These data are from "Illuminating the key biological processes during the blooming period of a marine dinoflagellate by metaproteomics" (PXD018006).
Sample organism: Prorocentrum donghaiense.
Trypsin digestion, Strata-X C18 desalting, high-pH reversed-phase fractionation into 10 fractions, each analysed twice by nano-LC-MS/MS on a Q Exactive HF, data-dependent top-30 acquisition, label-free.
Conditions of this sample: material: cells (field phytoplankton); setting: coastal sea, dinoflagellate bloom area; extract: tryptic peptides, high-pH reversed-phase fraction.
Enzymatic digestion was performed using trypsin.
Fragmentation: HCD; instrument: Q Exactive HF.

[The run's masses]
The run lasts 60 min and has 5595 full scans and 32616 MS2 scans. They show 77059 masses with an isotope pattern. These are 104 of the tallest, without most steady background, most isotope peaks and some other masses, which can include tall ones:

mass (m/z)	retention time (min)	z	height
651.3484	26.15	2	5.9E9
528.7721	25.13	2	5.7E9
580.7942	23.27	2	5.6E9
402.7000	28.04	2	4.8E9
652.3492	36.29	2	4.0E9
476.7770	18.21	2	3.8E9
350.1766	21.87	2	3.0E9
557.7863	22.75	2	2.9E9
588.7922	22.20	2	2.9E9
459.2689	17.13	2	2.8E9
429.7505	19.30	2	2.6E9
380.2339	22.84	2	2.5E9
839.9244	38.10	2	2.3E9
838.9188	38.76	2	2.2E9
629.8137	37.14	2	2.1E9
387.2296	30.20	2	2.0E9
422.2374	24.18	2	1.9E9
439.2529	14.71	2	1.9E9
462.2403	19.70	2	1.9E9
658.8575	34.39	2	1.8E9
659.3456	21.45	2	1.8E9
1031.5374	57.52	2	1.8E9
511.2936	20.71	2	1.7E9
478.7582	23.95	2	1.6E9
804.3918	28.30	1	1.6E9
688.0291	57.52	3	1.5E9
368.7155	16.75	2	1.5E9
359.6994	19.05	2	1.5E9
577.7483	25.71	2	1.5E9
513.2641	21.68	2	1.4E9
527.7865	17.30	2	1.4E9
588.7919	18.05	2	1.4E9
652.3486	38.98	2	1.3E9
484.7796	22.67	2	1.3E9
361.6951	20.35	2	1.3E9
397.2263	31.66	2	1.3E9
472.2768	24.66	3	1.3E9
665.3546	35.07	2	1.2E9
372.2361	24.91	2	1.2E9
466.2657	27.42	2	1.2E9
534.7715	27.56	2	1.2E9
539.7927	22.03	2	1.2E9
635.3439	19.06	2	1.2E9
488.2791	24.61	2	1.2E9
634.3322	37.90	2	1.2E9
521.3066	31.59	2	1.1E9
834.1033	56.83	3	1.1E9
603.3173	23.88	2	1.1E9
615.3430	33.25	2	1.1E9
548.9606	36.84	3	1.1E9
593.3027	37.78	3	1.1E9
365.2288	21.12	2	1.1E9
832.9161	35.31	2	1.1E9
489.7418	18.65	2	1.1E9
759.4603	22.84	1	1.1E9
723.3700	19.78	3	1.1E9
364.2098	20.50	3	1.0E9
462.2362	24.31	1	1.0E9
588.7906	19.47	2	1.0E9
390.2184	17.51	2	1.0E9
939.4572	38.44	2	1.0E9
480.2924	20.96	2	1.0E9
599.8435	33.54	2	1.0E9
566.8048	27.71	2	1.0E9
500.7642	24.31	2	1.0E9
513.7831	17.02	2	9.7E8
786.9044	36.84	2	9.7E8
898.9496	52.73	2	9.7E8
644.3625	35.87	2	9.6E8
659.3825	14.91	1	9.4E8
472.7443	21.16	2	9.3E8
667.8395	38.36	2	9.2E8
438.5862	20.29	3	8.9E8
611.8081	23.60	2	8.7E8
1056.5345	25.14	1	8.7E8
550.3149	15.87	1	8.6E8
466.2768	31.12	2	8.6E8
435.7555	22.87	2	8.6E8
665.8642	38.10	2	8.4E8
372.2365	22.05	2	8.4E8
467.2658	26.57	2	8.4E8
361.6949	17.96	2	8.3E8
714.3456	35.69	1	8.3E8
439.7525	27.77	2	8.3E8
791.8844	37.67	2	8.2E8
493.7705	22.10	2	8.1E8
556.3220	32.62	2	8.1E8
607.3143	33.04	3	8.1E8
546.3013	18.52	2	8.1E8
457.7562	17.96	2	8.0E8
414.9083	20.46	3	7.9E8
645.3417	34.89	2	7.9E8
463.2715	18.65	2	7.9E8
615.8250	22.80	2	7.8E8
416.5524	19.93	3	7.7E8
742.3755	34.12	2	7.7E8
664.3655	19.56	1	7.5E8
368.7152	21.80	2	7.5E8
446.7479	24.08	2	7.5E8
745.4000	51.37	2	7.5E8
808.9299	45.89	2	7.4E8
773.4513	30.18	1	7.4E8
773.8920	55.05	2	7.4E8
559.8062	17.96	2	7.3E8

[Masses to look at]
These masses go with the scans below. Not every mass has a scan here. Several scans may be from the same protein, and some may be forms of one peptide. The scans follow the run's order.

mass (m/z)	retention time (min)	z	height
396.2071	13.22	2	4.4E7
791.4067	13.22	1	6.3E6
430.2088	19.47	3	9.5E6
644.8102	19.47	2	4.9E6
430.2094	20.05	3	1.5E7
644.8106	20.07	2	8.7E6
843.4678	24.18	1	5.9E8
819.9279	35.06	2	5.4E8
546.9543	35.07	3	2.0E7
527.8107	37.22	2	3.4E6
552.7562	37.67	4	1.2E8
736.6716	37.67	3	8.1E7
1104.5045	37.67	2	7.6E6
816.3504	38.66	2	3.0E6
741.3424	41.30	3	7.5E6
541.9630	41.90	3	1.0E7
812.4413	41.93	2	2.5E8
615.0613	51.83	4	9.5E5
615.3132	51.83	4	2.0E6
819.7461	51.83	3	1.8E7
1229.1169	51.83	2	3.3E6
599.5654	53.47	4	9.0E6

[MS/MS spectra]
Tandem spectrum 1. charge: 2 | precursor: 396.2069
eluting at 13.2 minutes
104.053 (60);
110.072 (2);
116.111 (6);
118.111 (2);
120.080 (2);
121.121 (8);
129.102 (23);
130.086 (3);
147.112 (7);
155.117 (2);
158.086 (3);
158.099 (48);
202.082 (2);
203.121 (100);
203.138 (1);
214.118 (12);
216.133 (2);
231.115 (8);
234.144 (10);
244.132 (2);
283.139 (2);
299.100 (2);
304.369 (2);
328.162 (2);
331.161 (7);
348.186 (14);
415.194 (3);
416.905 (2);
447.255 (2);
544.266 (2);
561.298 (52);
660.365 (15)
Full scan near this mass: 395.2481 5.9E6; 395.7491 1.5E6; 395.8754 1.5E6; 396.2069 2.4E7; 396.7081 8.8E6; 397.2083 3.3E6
Putative IDs:
1. MVGGVNSK (99%)
Ions assigned:
immonium M: 104.053
y1-H2O: 129.102
y1-NH3: 130.086
y1: 147.112
internal NS: 202.082
a2: 203.121
internal VN: 214.118
y2-H2O: 216.133
b2: 231.115
y2: 234.144
internal GGVN: 328.162
y3-NH3: 331.161
y3: 348.186
y4: 447.255
y6-NH3: 544.266
y6: 561.298
y7: 660.365

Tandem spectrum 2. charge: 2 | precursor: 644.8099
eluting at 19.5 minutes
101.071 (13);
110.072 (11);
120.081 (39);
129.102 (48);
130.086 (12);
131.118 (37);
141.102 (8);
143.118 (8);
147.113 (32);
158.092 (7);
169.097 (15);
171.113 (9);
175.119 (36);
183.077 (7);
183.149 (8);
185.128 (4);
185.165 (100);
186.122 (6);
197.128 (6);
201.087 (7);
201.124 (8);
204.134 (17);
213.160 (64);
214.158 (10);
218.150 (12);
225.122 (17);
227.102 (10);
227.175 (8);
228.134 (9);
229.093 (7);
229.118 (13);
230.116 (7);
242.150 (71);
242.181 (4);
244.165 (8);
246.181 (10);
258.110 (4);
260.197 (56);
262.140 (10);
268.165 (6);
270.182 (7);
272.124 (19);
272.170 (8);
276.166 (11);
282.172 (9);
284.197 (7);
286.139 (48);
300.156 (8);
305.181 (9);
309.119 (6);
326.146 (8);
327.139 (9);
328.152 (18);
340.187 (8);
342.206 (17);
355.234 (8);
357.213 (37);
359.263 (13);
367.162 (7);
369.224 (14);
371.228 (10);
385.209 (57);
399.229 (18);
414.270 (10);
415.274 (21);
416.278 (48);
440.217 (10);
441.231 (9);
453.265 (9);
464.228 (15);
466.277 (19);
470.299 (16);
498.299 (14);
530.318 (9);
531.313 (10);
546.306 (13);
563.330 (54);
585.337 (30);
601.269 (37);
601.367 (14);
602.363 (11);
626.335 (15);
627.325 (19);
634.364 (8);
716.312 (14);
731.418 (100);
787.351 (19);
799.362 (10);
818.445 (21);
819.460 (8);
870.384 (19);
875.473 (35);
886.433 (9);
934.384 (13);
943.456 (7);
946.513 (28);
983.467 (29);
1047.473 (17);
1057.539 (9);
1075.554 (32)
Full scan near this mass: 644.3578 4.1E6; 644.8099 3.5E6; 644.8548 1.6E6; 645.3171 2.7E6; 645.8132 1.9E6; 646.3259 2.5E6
Putative IDs:
1. LQLM(ox)ADHGMTR (90%)
Ions assigned:
immonium Q: 101.071
immonium H: 110.072
y1-NH3: 158.092
y1: 175.119
b2-NH3: 225.122
b2: 242.150
y2: 276.166
b3: 355.234
y4: 464.228
y6: 716.312
y7: 787.351
y8-CH4SO: 870.384
y8: 934.384
y9-CH4SO: 983.467
y9: 1047.473

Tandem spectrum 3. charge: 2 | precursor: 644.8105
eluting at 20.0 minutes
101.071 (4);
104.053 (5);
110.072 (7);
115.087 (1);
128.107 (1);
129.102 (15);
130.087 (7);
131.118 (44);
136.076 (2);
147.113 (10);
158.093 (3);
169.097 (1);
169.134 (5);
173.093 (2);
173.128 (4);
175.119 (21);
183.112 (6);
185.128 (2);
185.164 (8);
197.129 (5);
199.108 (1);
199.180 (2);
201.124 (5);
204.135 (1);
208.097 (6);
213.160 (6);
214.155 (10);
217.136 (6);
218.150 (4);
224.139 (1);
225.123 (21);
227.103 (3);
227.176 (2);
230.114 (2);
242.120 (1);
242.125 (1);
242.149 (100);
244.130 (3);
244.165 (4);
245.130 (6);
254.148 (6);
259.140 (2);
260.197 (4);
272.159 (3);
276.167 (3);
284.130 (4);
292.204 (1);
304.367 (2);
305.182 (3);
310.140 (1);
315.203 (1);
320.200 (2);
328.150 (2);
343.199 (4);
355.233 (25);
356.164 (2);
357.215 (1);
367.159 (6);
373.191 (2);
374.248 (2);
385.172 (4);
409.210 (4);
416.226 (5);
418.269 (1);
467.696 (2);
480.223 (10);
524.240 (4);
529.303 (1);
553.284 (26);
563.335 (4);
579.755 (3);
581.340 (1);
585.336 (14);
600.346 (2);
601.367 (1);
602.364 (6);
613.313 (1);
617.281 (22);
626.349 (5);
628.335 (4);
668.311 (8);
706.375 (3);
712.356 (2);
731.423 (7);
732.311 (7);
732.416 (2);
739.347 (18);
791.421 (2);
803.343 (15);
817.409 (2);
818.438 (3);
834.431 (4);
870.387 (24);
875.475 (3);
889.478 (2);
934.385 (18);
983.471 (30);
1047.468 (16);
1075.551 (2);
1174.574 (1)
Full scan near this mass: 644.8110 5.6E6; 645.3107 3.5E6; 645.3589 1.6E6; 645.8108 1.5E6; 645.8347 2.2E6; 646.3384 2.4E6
The same precursor as scan 2. A modification may sit on another residue here, which would move the fragments between the two sites. Recurring here: that scan's b2, b3, y1, y2, y8 and y9.
Putative IDs:
1. LQLMADHGM(ox)TR (99%)
Ions assigned:
immonium Q: 101.071
immonium M: 104.053
immonium H: 110.072
y1-NH3: 158.093
y1: 175.119
a2: 214.155
internal LM-CO: 217.136
b2-H2O: 224.139
b2-NH3: 225.123
b2: 242.149
internal LM: 245.130
y2-NH3: 259.140
y2: 276.167
b3: 355.233
internal QLM: 373.191
y4-CH4SO: 416.226
y8 2+: 467.696
y4: 480.223
y9 2+: 524.240
y5-CH4SO: 553.284
y10-NH3 2+: 579.755
y5: 617.281
y6-CH4SO: 668.311
y6: 732.311
y7-CH4SO: 739.347
y7: 803.343
y8-CH4SO: 870.387
y8: 934.385
y9-CH4SO: 983.471
y9: 1047.468

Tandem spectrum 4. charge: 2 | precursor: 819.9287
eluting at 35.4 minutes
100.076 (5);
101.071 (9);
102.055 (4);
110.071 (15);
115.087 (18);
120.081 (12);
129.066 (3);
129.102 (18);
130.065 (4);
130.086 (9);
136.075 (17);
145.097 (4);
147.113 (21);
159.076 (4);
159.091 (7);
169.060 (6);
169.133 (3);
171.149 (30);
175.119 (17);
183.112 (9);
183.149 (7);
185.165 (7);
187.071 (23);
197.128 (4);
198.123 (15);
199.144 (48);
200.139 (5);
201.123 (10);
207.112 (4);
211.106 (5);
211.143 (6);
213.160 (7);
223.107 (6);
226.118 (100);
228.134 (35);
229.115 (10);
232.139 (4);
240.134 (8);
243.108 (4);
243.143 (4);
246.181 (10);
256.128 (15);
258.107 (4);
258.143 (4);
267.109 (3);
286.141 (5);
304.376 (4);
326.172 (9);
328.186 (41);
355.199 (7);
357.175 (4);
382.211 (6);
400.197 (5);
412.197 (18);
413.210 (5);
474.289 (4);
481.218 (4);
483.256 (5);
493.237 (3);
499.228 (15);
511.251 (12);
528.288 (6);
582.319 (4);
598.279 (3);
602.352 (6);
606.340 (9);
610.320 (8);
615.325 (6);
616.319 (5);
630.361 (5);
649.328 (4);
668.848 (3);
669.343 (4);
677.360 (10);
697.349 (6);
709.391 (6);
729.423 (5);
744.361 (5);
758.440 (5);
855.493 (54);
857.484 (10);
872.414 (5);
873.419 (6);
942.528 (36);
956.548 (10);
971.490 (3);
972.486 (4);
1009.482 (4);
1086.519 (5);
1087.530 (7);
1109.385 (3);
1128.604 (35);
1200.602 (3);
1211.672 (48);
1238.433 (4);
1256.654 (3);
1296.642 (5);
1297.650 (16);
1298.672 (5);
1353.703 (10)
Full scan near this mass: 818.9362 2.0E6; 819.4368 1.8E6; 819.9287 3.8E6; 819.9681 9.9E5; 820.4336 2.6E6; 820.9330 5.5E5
Putative IDs:
1. EGVPQWSPGVQEVVK (99%)
Ions assigned:
immonium Q: 101.071
a1: 102.055
y1-H2O: 129.102
y1-NH3: 130.086
y1: 147.113
a2: 159.076
immonium W: 159.091
b2-H2O: 169.060
b2: 187.071
y2: 246.181
a3: 258.143
b3: 286.141
internal EVV: 328.186
internal VQE: 357.175
internal GVPQ: 382.211
internal PQW: 412.197
y4: 474.289
a5: 483.256
b5-H2O: 493.237
internal PQWS: 499.228
b5: 511.251
y5: 602.352
internal PGVQEV: 610.320
y12-NH3 2+: 668.848
y12 2+: 677.360
y7: 758.440
y8: 855.493
y9: 942.528
y10: 1128.604
y11: 1256.654
y12: 1353.703

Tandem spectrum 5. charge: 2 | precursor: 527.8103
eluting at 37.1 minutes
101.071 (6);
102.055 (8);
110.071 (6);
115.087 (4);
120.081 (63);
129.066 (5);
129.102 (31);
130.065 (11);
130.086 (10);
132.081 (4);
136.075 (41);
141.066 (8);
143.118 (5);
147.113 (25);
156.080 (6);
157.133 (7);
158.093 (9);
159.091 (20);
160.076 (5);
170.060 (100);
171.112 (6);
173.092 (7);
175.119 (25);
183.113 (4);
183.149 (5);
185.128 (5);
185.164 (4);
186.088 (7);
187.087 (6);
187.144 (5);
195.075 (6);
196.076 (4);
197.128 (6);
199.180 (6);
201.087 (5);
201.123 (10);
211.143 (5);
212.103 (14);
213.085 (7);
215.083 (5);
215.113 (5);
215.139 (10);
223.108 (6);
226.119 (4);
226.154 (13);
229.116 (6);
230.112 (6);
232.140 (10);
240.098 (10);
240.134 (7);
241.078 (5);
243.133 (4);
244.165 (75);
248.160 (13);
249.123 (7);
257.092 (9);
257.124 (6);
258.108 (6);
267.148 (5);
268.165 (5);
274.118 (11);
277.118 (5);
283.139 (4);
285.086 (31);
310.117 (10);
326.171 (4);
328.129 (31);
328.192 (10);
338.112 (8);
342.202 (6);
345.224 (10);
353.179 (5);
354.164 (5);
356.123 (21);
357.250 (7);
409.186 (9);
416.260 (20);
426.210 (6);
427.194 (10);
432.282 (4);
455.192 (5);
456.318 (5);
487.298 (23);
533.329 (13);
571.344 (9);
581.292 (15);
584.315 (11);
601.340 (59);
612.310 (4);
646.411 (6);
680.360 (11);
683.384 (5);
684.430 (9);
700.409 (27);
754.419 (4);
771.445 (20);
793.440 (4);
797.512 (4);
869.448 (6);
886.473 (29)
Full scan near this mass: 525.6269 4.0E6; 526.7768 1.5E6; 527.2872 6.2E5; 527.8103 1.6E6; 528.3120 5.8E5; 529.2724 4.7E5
Putative IDs:
1. QEILDVLPK (99%)
Ions assigned:
a1: 101.071
immonium E: 102.055
y1-H2O: 129.102
y1-NH3: 130.086
y1: 147.113
y2-H2O: 226.154
a2: 230.112
b2-H2O: 240.098
b2-NH3: 241.078
y2: 244.165
b2: 258.108
b3-H2O: 353.179
b3-NH3: 354.164
y3: 357.250
y4: 456.318
y5: 571.344
b5-H2O: 581.292
b6-H2O: 680.360
y6: 684.430
b7-H2O: 793.440
y7: 797.512

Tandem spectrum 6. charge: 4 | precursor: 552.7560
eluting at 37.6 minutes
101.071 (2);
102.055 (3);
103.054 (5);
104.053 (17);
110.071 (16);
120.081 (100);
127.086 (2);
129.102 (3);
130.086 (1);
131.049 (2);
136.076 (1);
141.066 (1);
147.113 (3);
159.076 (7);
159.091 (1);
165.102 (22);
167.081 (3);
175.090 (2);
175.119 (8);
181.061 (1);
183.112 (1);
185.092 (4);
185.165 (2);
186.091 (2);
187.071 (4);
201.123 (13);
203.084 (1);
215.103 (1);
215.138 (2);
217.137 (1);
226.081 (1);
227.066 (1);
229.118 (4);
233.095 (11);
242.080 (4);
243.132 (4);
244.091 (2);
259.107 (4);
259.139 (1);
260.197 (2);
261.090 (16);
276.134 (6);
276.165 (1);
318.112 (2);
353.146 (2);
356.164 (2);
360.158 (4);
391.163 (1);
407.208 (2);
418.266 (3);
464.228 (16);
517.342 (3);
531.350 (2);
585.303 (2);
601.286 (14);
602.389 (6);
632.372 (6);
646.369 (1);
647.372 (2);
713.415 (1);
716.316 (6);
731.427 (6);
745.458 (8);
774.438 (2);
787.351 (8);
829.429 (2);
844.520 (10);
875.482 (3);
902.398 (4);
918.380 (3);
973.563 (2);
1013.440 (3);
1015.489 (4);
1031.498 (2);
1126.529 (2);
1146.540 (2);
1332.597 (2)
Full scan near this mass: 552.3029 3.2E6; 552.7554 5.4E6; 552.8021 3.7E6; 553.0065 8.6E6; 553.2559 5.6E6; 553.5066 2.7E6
Putative IDs:
1. FQDAMADRLQLMADHGMTR with an M+1 precursor (65%)
2. FPDAM(ox)ADRLQLM(ox)ADHGMTR (25%)
Ions assigned, assuming the first:
immonium Q: 101.071
immonium M: 104.053
immonium H: 110.071
immonium F: 120.081
internal DA-CO: 159.076
internal AM-CO: 175.090
y1: 175.119
internal DA: 187.071
internal AM: 203.084
internal MT: 233.095
internal QD: 244.091
b2-NH3: 259.107
y2-NH3: 259.139
b2: 276.134
y2: 276.165
internal DAM: 318.112
b3: 391.163
y3: 407.208
y4: 464.228
y5: 601.286
y6: 716.316
y7: 787.351
y8: 918.380

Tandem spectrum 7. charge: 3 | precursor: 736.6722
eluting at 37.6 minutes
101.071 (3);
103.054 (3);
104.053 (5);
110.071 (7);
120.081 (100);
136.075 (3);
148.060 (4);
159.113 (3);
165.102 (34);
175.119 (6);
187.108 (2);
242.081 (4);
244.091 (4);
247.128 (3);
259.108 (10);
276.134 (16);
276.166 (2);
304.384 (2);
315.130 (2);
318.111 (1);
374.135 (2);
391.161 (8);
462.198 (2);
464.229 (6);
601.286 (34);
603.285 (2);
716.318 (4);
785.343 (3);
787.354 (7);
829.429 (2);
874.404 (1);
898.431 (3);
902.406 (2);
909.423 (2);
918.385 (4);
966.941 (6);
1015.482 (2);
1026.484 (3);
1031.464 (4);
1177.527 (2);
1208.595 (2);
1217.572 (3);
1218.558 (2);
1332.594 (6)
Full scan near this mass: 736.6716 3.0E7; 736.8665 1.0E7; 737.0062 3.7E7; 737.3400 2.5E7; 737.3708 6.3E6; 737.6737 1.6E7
Putative IDs:
1. FQDAMADRLQLMADHGMTR with an M+1 precursor (90%)
Ions assigned:
immonium Q: 101.071
immonium M: 104.053
immonium H: 110.071
immonium F: 120.081
y1: 175.119
internal QD: 244.091
b2-NH3: 259.108
b2: 276.134
y2: 276.166
internal QDA: 315.130
internal DAM: 318.111
b3-NH3: 374.135
b3: 391.161
b4: 462.198
y4: 464.229
y5: 601.286
y6: 716.318
y7: 787.354
y8: 918.385

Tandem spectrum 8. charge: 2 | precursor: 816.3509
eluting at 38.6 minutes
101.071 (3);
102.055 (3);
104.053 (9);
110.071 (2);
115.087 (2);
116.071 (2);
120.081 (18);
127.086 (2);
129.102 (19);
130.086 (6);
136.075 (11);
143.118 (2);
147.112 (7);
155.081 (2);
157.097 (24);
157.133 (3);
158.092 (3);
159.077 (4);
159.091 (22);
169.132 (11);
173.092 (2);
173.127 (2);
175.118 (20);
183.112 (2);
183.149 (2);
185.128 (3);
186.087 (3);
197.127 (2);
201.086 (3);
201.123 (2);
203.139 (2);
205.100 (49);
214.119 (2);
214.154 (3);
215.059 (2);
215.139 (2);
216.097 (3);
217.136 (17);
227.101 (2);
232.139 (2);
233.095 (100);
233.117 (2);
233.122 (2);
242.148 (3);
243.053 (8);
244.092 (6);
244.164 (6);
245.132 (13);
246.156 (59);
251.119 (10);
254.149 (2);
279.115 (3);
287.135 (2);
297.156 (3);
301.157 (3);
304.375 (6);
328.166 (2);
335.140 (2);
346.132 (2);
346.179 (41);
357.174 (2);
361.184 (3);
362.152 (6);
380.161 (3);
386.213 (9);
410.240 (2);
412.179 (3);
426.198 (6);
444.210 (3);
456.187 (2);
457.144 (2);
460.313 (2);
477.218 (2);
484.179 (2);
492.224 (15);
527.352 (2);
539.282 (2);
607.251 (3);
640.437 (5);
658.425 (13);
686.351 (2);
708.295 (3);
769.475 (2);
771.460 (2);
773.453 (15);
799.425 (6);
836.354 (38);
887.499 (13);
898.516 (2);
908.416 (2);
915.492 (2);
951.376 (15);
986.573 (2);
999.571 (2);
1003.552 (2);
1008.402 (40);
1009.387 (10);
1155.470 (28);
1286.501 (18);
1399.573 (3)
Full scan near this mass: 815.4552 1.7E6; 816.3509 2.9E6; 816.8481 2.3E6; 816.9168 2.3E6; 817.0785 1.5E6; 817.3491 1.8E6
Putative IDs:
1. TMIMFGDGATDMDAR (90%)
Ions assigned:
immonium M: 104.053
immonium F: 120.081
internal AT-H2O: 155.081
y1-NH3: 158.092
internal AT: 173.092
y1: 175.118
a2: 205.100
internal MI-CO: 217.136
b2: 233.095
internal DGA: 244.092
internal MI: 245.132
y2: 246.156
internal MF-CO: 251.119
internal MF: 279.115
b3-H2O: 328.166
b3: 346.179
y3: 361.184
b4: 477.218
y4: 492.224
y5: 607.251
y6: 708.295
y8: 836.354
y9: 951.376
y10: 1008.402
y11: 1155.470
y12: 1286.501

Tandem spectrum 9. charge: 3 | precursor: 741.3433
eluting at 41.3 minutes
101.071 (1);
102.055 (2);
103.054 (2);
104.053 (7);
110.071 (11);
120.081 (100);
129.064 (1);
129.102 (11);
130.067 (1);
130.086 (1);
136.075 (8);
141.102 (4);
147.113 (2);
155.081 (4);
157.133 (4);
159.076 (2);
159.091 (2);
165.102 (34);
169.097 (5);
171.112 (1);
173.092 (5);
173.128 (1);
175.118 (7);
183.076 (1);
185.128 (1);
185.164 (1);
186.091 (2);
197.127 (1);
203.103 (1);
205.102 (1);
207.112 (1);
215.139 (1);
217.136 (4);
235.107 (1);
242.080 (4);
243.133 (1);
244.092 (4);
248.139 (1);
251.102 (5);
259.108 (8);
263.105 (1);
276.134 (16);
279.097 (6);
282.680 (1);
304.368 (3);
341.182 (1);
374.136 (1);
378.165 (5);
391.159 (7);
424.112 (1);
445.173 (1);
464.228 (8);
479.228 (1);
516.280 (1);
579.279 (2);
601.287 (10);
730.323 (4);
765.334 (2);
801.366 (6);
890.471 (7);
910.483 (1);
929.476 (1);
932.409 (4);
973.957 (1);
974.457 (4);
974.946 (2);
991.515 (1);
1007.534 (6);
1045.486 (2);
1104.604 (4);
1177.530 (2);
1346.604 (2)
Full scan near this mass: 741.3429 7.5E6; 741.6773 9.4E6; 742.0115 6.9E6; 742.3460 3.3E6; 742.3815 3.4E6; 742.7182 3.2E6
Putative IDs:
1. FQDAMADRLELMAEHGMTR (99%)
Ions assigned:
immonium Q: 101.071
immonium E: 102.055
immonium M: 104.053
immonium H: 110.071
immonium F: 120.081
y1: 175.118
internal LE-CO: 215.139
internal LE: 243.133
internal QD: 244.092
a2: 248.139
b2-NH3: 259.108
b2: 276.134
b3-NH3: 374.136
b3: 391.159
b4-NH3: 445.173
y4: 464.228
y5: 601.287
y6: 730.323
y7: 801.366
y8: 932.409
y17 2+: 973.957
y9: 1045.486
b10: 1177.530

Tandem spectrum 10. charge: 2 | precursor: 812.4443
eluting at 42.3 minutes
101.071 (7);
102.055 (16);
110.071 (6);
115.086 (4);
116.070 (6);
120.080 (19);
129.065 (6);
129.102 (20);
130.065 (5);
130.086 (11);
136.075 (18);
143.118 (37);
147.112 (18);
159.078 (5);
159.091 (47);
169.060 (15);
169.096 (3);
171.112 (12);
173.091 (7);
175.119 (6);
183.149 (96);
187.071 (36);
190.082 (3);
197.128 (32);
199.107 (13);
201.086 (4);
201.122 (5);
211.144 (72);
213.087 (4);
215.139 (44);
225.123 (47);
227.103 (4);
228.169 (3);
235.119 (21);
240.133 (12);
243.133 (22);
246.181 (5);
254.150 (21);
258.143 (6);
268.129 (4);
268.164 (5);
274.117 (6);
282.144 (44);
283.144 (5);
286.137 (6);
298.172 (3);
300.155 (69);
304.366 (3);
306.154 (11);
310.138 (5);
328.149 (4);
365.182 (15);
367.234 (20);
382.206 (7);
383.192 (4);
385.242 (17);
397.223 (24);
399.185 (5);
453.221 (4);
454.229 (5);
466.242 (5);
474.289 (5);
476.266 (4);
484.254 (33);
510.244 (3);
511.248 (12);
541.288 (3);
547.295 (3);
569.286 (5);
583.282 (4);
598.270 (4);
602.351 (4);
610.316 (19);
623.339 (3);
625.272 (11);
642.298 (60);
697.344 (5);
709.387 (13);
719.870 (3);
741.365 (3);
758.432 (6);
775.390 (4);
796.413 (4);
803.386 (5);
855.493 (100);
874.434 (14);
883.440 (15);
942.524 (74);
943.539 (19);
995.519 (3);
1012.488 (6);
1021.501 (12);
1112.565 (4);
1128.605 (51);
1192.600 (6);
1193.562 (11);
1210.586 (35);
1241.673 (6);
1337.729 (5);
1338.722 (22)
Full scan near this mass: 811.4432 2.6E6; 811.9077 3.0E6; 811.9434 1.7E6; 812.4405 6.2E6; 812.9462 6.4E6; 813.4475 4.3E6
Putative IDs:
1. EGVPLWSPGVQEVVK (99%)
Ions assigned:
immonium Q: 101.071
a1: 102.055
y1-H2O: 129.102
y1-NH3: 130.086
y1: 147.112
a2: 159.078
immonium W: 159.091
b2-H2O: 169.060
b2: 187.071
y2-H2O: 228.169
y2: 246.181
internal GVP: 254.150
a3: 258.143
b3-H2O: 268.129
b3: 286.137
b4-H2O: 365.182
internal GVPL: 367.234
internal PGVQ: 382.206
b4: 383.192
internal PLW: 397.223
y4: 474.289
internal PLWS: 484.254
internal PGVQE: 511.248
y5: 602.351
internal PGVQEV: 610.316
y7: 758.432
y8: 855.493
y9: 942.524
y10: 1128.605
y11: 1241.673
y12: 1338.722

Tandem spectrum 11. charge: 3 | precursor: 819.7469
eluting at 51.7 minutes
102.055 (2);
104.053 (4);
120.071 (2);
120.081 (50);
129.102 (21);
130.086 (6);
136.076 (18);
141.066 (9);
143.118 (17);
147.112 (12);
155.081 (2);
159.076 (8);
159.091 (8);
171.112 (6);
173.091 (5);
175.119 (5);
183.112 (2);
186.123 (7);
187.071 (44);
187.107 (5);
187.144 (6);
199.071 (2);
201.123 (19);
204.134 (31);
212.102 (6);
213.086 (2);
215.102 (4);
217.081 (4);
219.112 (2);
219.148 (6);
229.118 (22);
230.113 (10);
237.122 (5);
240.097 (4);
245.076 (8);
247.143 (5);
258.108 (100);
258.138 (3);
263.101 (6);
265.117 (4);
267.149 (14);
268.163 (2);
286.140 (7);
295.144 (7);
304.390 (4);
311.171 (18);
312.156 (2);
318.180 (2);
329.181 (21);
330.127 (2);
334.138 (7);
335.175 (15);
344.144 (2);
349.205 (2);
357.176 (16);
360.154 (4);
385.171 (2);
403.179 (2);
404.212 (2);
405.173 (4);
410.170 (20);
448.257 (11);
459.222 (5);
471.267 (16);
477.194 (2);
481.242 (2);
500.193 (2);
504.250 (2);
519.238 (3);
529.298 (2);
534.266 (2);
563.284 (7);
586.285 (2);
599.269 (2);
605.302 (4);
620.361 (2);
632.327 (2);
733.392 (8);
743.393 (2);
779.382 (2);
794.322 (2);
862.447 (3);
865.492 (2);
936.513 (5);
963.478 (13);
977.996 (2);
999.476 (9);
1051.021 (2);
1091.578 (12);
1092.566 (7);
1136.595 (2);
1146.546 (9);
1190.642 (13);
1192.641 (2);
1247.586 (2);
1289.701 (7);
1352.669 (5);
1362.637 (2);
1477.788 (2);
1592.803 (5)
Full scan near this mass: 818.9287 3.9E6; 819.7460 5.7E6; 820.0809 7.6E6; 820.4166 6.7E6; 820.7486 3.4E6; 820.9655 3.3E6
Putative IDs:
1. ADAVFFDVDSTVVKTEGIDLMGK (99%)
Ions assigned:
immonium E: 102.055
immonium M: 104.053
immonium F: 120.081
y1-H2O: 129.102
y1-NH3: 130.086
internal AV-CO: 143.118
y1: 147.112
a2: 159.076
internal AV: 171.112
internal TV-H2O: 183.112
y2-H2O: 186.123
b2: 187.071
y2-NH3: 187.107
internal TV: 201.123
y2: 204.134
internal DV: 215.102
internal VF-CO: 219.148
internal ID: 229.118
a3: 230.113
b3-H2O: 240.097
internal VF: 247.143
b3: 258.108
internal FD: 263.101
internal FF-CO: 267.149
internal DAV: 286.140
internal FF: 295.144
internal AVF: 318.180
a4: 329.181
internal DVD: 330.127
y3: 335.175
b4: 357.176
internal VDST: 403.179
internal FFD: 410.170
y4: 448.257
internal FDVD: 477.194
y5: 563.284
y7: 733.392
y9: 963.478
y19 2+: 1051.021
y10: 1091.578
y11: 1190.642
y12: 1289.701
y14: 1477.788
y15: 1592.803

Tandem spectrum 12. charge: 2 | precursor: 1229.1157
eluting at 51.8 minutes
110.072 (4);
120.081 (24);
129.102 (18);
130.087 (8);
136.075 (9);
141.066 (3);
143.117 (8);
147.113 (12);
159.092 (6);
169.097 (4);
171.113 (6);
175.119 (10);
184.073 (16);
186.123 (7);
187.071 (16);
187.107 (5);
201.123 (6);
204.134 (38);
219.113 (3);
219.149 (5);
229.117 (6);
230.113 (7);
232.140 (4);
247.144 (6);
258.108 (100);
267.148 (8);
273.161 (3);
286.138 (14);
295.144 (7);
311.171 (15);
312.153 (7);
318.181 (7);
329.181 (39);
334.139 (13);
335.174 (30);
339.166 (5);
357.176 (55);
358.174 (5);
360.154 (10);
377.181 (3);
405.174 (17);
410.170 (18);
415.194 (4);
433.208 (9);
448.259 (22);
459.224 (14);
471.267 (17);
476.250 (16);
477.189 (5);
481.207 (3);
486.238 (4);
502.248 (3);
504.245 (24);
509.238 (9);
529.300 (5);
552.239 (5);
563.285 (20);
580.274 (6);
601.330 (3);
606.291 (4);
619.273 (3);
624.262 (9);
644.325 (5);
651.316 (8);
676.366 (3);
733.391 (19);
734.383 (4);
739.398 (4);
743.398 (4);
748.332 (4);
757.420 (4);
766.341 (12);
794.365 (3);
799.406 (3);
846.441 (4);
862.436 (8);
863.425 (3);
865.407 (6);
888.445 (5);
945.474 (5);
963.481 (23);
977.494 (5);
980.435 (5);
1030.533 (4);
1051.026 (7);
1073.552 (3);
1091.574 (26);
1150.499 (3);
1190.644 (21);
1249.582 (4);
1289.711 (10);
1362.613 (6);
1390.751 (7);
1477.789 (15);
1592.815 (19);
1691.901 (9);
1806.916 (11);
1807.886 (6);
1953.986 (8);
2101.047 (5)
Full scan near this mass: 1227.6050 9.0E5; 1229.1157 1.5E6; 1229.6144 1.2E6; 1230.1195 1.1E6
The same neutral mass as scan 11, in a different charge state and at about the same time. Shared peaks include that scan's y7, y9, y10, y11, y12, y14, y15 and y19 2+.
Putative IDs:
1. ADAVFFDVDSTVVKTEGIDLMGK (99%)
Ions assigned:
immonium F: 120.081
y1-H2O: 129.102
y1-NH3: 130.087
internal AV-CO: 143.117
y1: 147.113
internal AV: 171.113
y2-H2O: 186.123
b2: 187.071
y2-NH3: 187.107
internal TV: 201.123
y2: 204.134
internal VF-CO: 219.149
internal ID: 229.117
a3: 230.113
internal VF: 247.144
b3: 258.108
internal FF-CO: 267.148
internal DAV: 286.138
internal FF: 295.144
internal AVF: 318.181
a4: 329.181
y3: 335.174
b4-H2O: 339.166
b4: 357.176
internal FFD: 410.170
internal DAVF: 433.208
y4: 448.259
a5: 476.250
b5-H2O: 486.238
b5: 504.245
internal VFFD: 509.238
y5: 563.285
b6: 651.316
y6: 676.366
y7: 733.391
y14 2+: 739.398
b7-H2O: 748.332
b7: 766.341
y16 2+: 846.441
y8: 862.436
b8: 865.407
y9-H2O: 945.474
y9: 963.481
y18 2+: 977.494
b9: 980.435
y19 2+: 1051.026
y10: 1091.574
b11-H2O: 1150.499
y11: 1190.644
b12-H2O: 1249.582
y12: 1289.711
y13: 1390.751
y14: 1477.789
y15: 1592.815
y17: 1806.916
y18: 1953.986
y19: 2101.047

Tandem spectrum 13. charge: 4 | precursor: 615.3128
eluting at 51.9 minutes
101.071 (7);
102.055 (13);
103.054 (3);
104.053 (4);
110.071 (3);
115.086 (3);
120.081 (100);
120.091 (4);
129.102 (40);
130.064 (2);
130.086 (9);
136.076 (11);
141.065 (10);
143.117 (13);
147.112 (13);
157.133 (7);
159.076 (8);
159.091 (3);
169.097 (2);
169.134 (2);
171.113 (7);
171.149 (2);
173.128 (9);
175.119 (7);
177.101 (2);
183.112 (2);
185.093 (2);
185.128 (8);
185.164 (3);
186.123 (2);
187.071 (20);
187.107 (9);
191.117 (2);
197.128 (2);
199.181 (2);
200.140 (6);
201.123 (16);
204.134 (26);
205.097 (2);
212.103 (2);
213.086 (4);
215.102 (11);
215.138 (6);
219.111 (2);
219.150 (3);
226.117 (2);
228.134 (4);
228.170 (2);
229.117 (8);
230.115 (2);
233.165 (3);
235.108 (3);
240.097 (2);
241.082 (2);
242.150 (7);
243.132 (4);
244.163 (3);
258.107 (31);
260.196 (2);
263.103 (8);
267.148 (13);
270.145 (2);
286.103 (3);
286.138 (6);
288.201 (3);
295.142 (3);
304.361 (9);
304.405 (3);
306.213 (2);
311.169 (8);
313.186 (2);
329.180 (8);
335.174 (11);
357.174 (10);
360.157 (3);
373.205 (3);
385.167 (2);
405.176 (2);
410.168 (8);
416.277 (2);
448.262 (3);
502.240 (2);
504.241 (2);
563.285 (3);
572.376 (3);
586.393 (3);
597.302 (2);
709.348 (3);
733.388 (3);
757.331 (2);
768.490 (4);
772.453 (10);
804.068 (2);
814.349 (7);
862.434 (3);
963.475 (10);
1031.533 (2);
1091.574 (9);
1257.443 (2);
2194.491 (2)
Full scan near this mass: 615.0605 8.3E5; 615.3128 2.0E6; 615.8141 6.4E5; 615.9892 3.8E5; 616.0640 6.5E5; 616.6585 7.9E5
Putative IDs:
1. ADAVFFDVDSTVVKTEGIDLMGK with an M+1 precursor (99%)
Ions assigned:
immonium E: 102.055
immonium M: 104.053
immonium F: 120.081
y1-H2O: 129.102
y1-NH3: 130.086
internal AV-CO: 143.117
y1: 147.112
a2: 159.076
internal AV: 171.113
internal TV-CO: 173.128
internal TV-H2O: 183.112
y2-H2O: 186.123
b2: 187.071
y2-NH3: 187.107
internal TV: 201.123
y2: 204.134
internal DV: 215.102
internal VK: 228.170
internal ID: 229.117
a3: 230.115
internal FD-CO: 235.108
b3-H2O: 240.097
b3: 258.107
internal FD: 263.103
internal FF-CO: 267.148
internal DAV: 286.138
internal FF: 295.142
a4: 329.180
y3: 335.174
b4: 357.174
internal DLM: 360.157
internal FFD: 410.168
y4: 448.262
b5: 504.241
y5: 563.285
y22 4+: 597.302
y7: 733.388
y8: 862.434
y9: 963.475
y10: 1091.574

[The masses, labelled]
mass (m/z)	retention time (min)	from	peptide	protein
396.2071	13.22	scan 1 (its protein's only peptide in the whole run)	MVGGVNSK	CoA-binding domain-containing protein (A0ABN9QFB8) (rests on one peptide)
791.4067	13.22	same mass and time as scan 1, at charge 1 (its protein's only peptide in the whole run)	MVGGVNSK	CoA-binding domain-containing protein (A0ABN9QFB8) (rests on one peptide)
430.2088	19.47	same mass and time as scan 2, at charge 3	LQLM(ox)ADHGMTR	phosphoserine phosphatase (A0ABN9T8E8)
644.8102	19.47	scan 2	LQLM(ox)ADHGMTR	phosphoserine phosphatase (A0ABN9T8E8)
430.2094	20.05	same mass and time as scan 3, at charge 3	LQLMADHGM(ox)TR	phosphoserine phosphatase (A0ABN9T8E8)
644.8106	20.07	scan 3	LQLMADHGM(ox)TR	phosphoserine phosphatase (A0ABN9T8E8)
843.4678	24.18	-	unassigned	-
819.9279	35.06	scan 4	EGVPQWSPGVQEVVK	a variant or close relative of phosphoserine phosphatase (A0ABN9T8E8)
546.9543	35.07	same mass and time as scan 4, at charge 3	EGVPQWSPGVQEVVK	a variant or close relative of phosphoserine phosphatase (A0ABN9T8E8)
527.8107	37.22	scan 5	QEILDVLPK	phosphoserine phosphatase (A0ABN9T8E8)
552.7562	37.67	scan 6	FQDAMADRLQLMADHGMTR with an M+1 precursor (uncertain)	-
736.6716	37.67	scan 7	FQDAMADRLQLMADHGMTR with an M+1 precursor	-
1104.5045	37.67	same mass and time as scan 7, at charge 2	FQDAMADRLQLMADHGMTR with an M+1 precursor	-
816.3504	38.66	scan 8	TMIMFGDGATDMDAR	phosphoserine phosphatase (A0ABN9T8E8)
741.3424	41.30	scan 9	FQDAMADRLELMAEHGMTR	a variant or close relative of phosphoserine phosphatase (A0ABN9T8E8)
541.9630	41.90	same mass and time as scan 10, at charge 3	EGVPLWSPGVQEVVK	phosphoserine phosphatase (A0ABN9T8E8)
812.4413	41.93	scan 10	EGVPLWSPGVQEVVK	phosphoserine phosphatase (A0ABN9T8E8)
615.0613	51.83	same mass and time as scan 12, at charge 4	ADAVFFDVDSTVVKTEGIDLMGK	phosphoserine phosphatase (A0ABN9T8E8)
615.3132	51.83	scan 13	ADAVFFDVDSTVVKTEGIDLMGK with an M+1 precursor	phosphoserine phosphatase (A0ABN9T8E8)
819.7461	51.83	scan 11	ADAVFFDVDSTVVKTEGIDLMGK	phosphoserine phosphatase (A0ABN9T8E8)
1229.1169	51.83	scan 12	ADAVFFDVDSTVVKTEGIDLMGK	phosphoserine phosphatase (A0ABN9T8E8)
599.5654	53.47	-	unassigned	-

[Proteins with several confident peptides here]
- Scans 2, 3, 4, 5, 8, 9, 10, 11, 12 and 13: 7 peptides of phosphoserine phosphatase (PCOR1329_LOCUS36583, A0ABN9T8E8, Prorocentrum cordatum) or of its close relatives.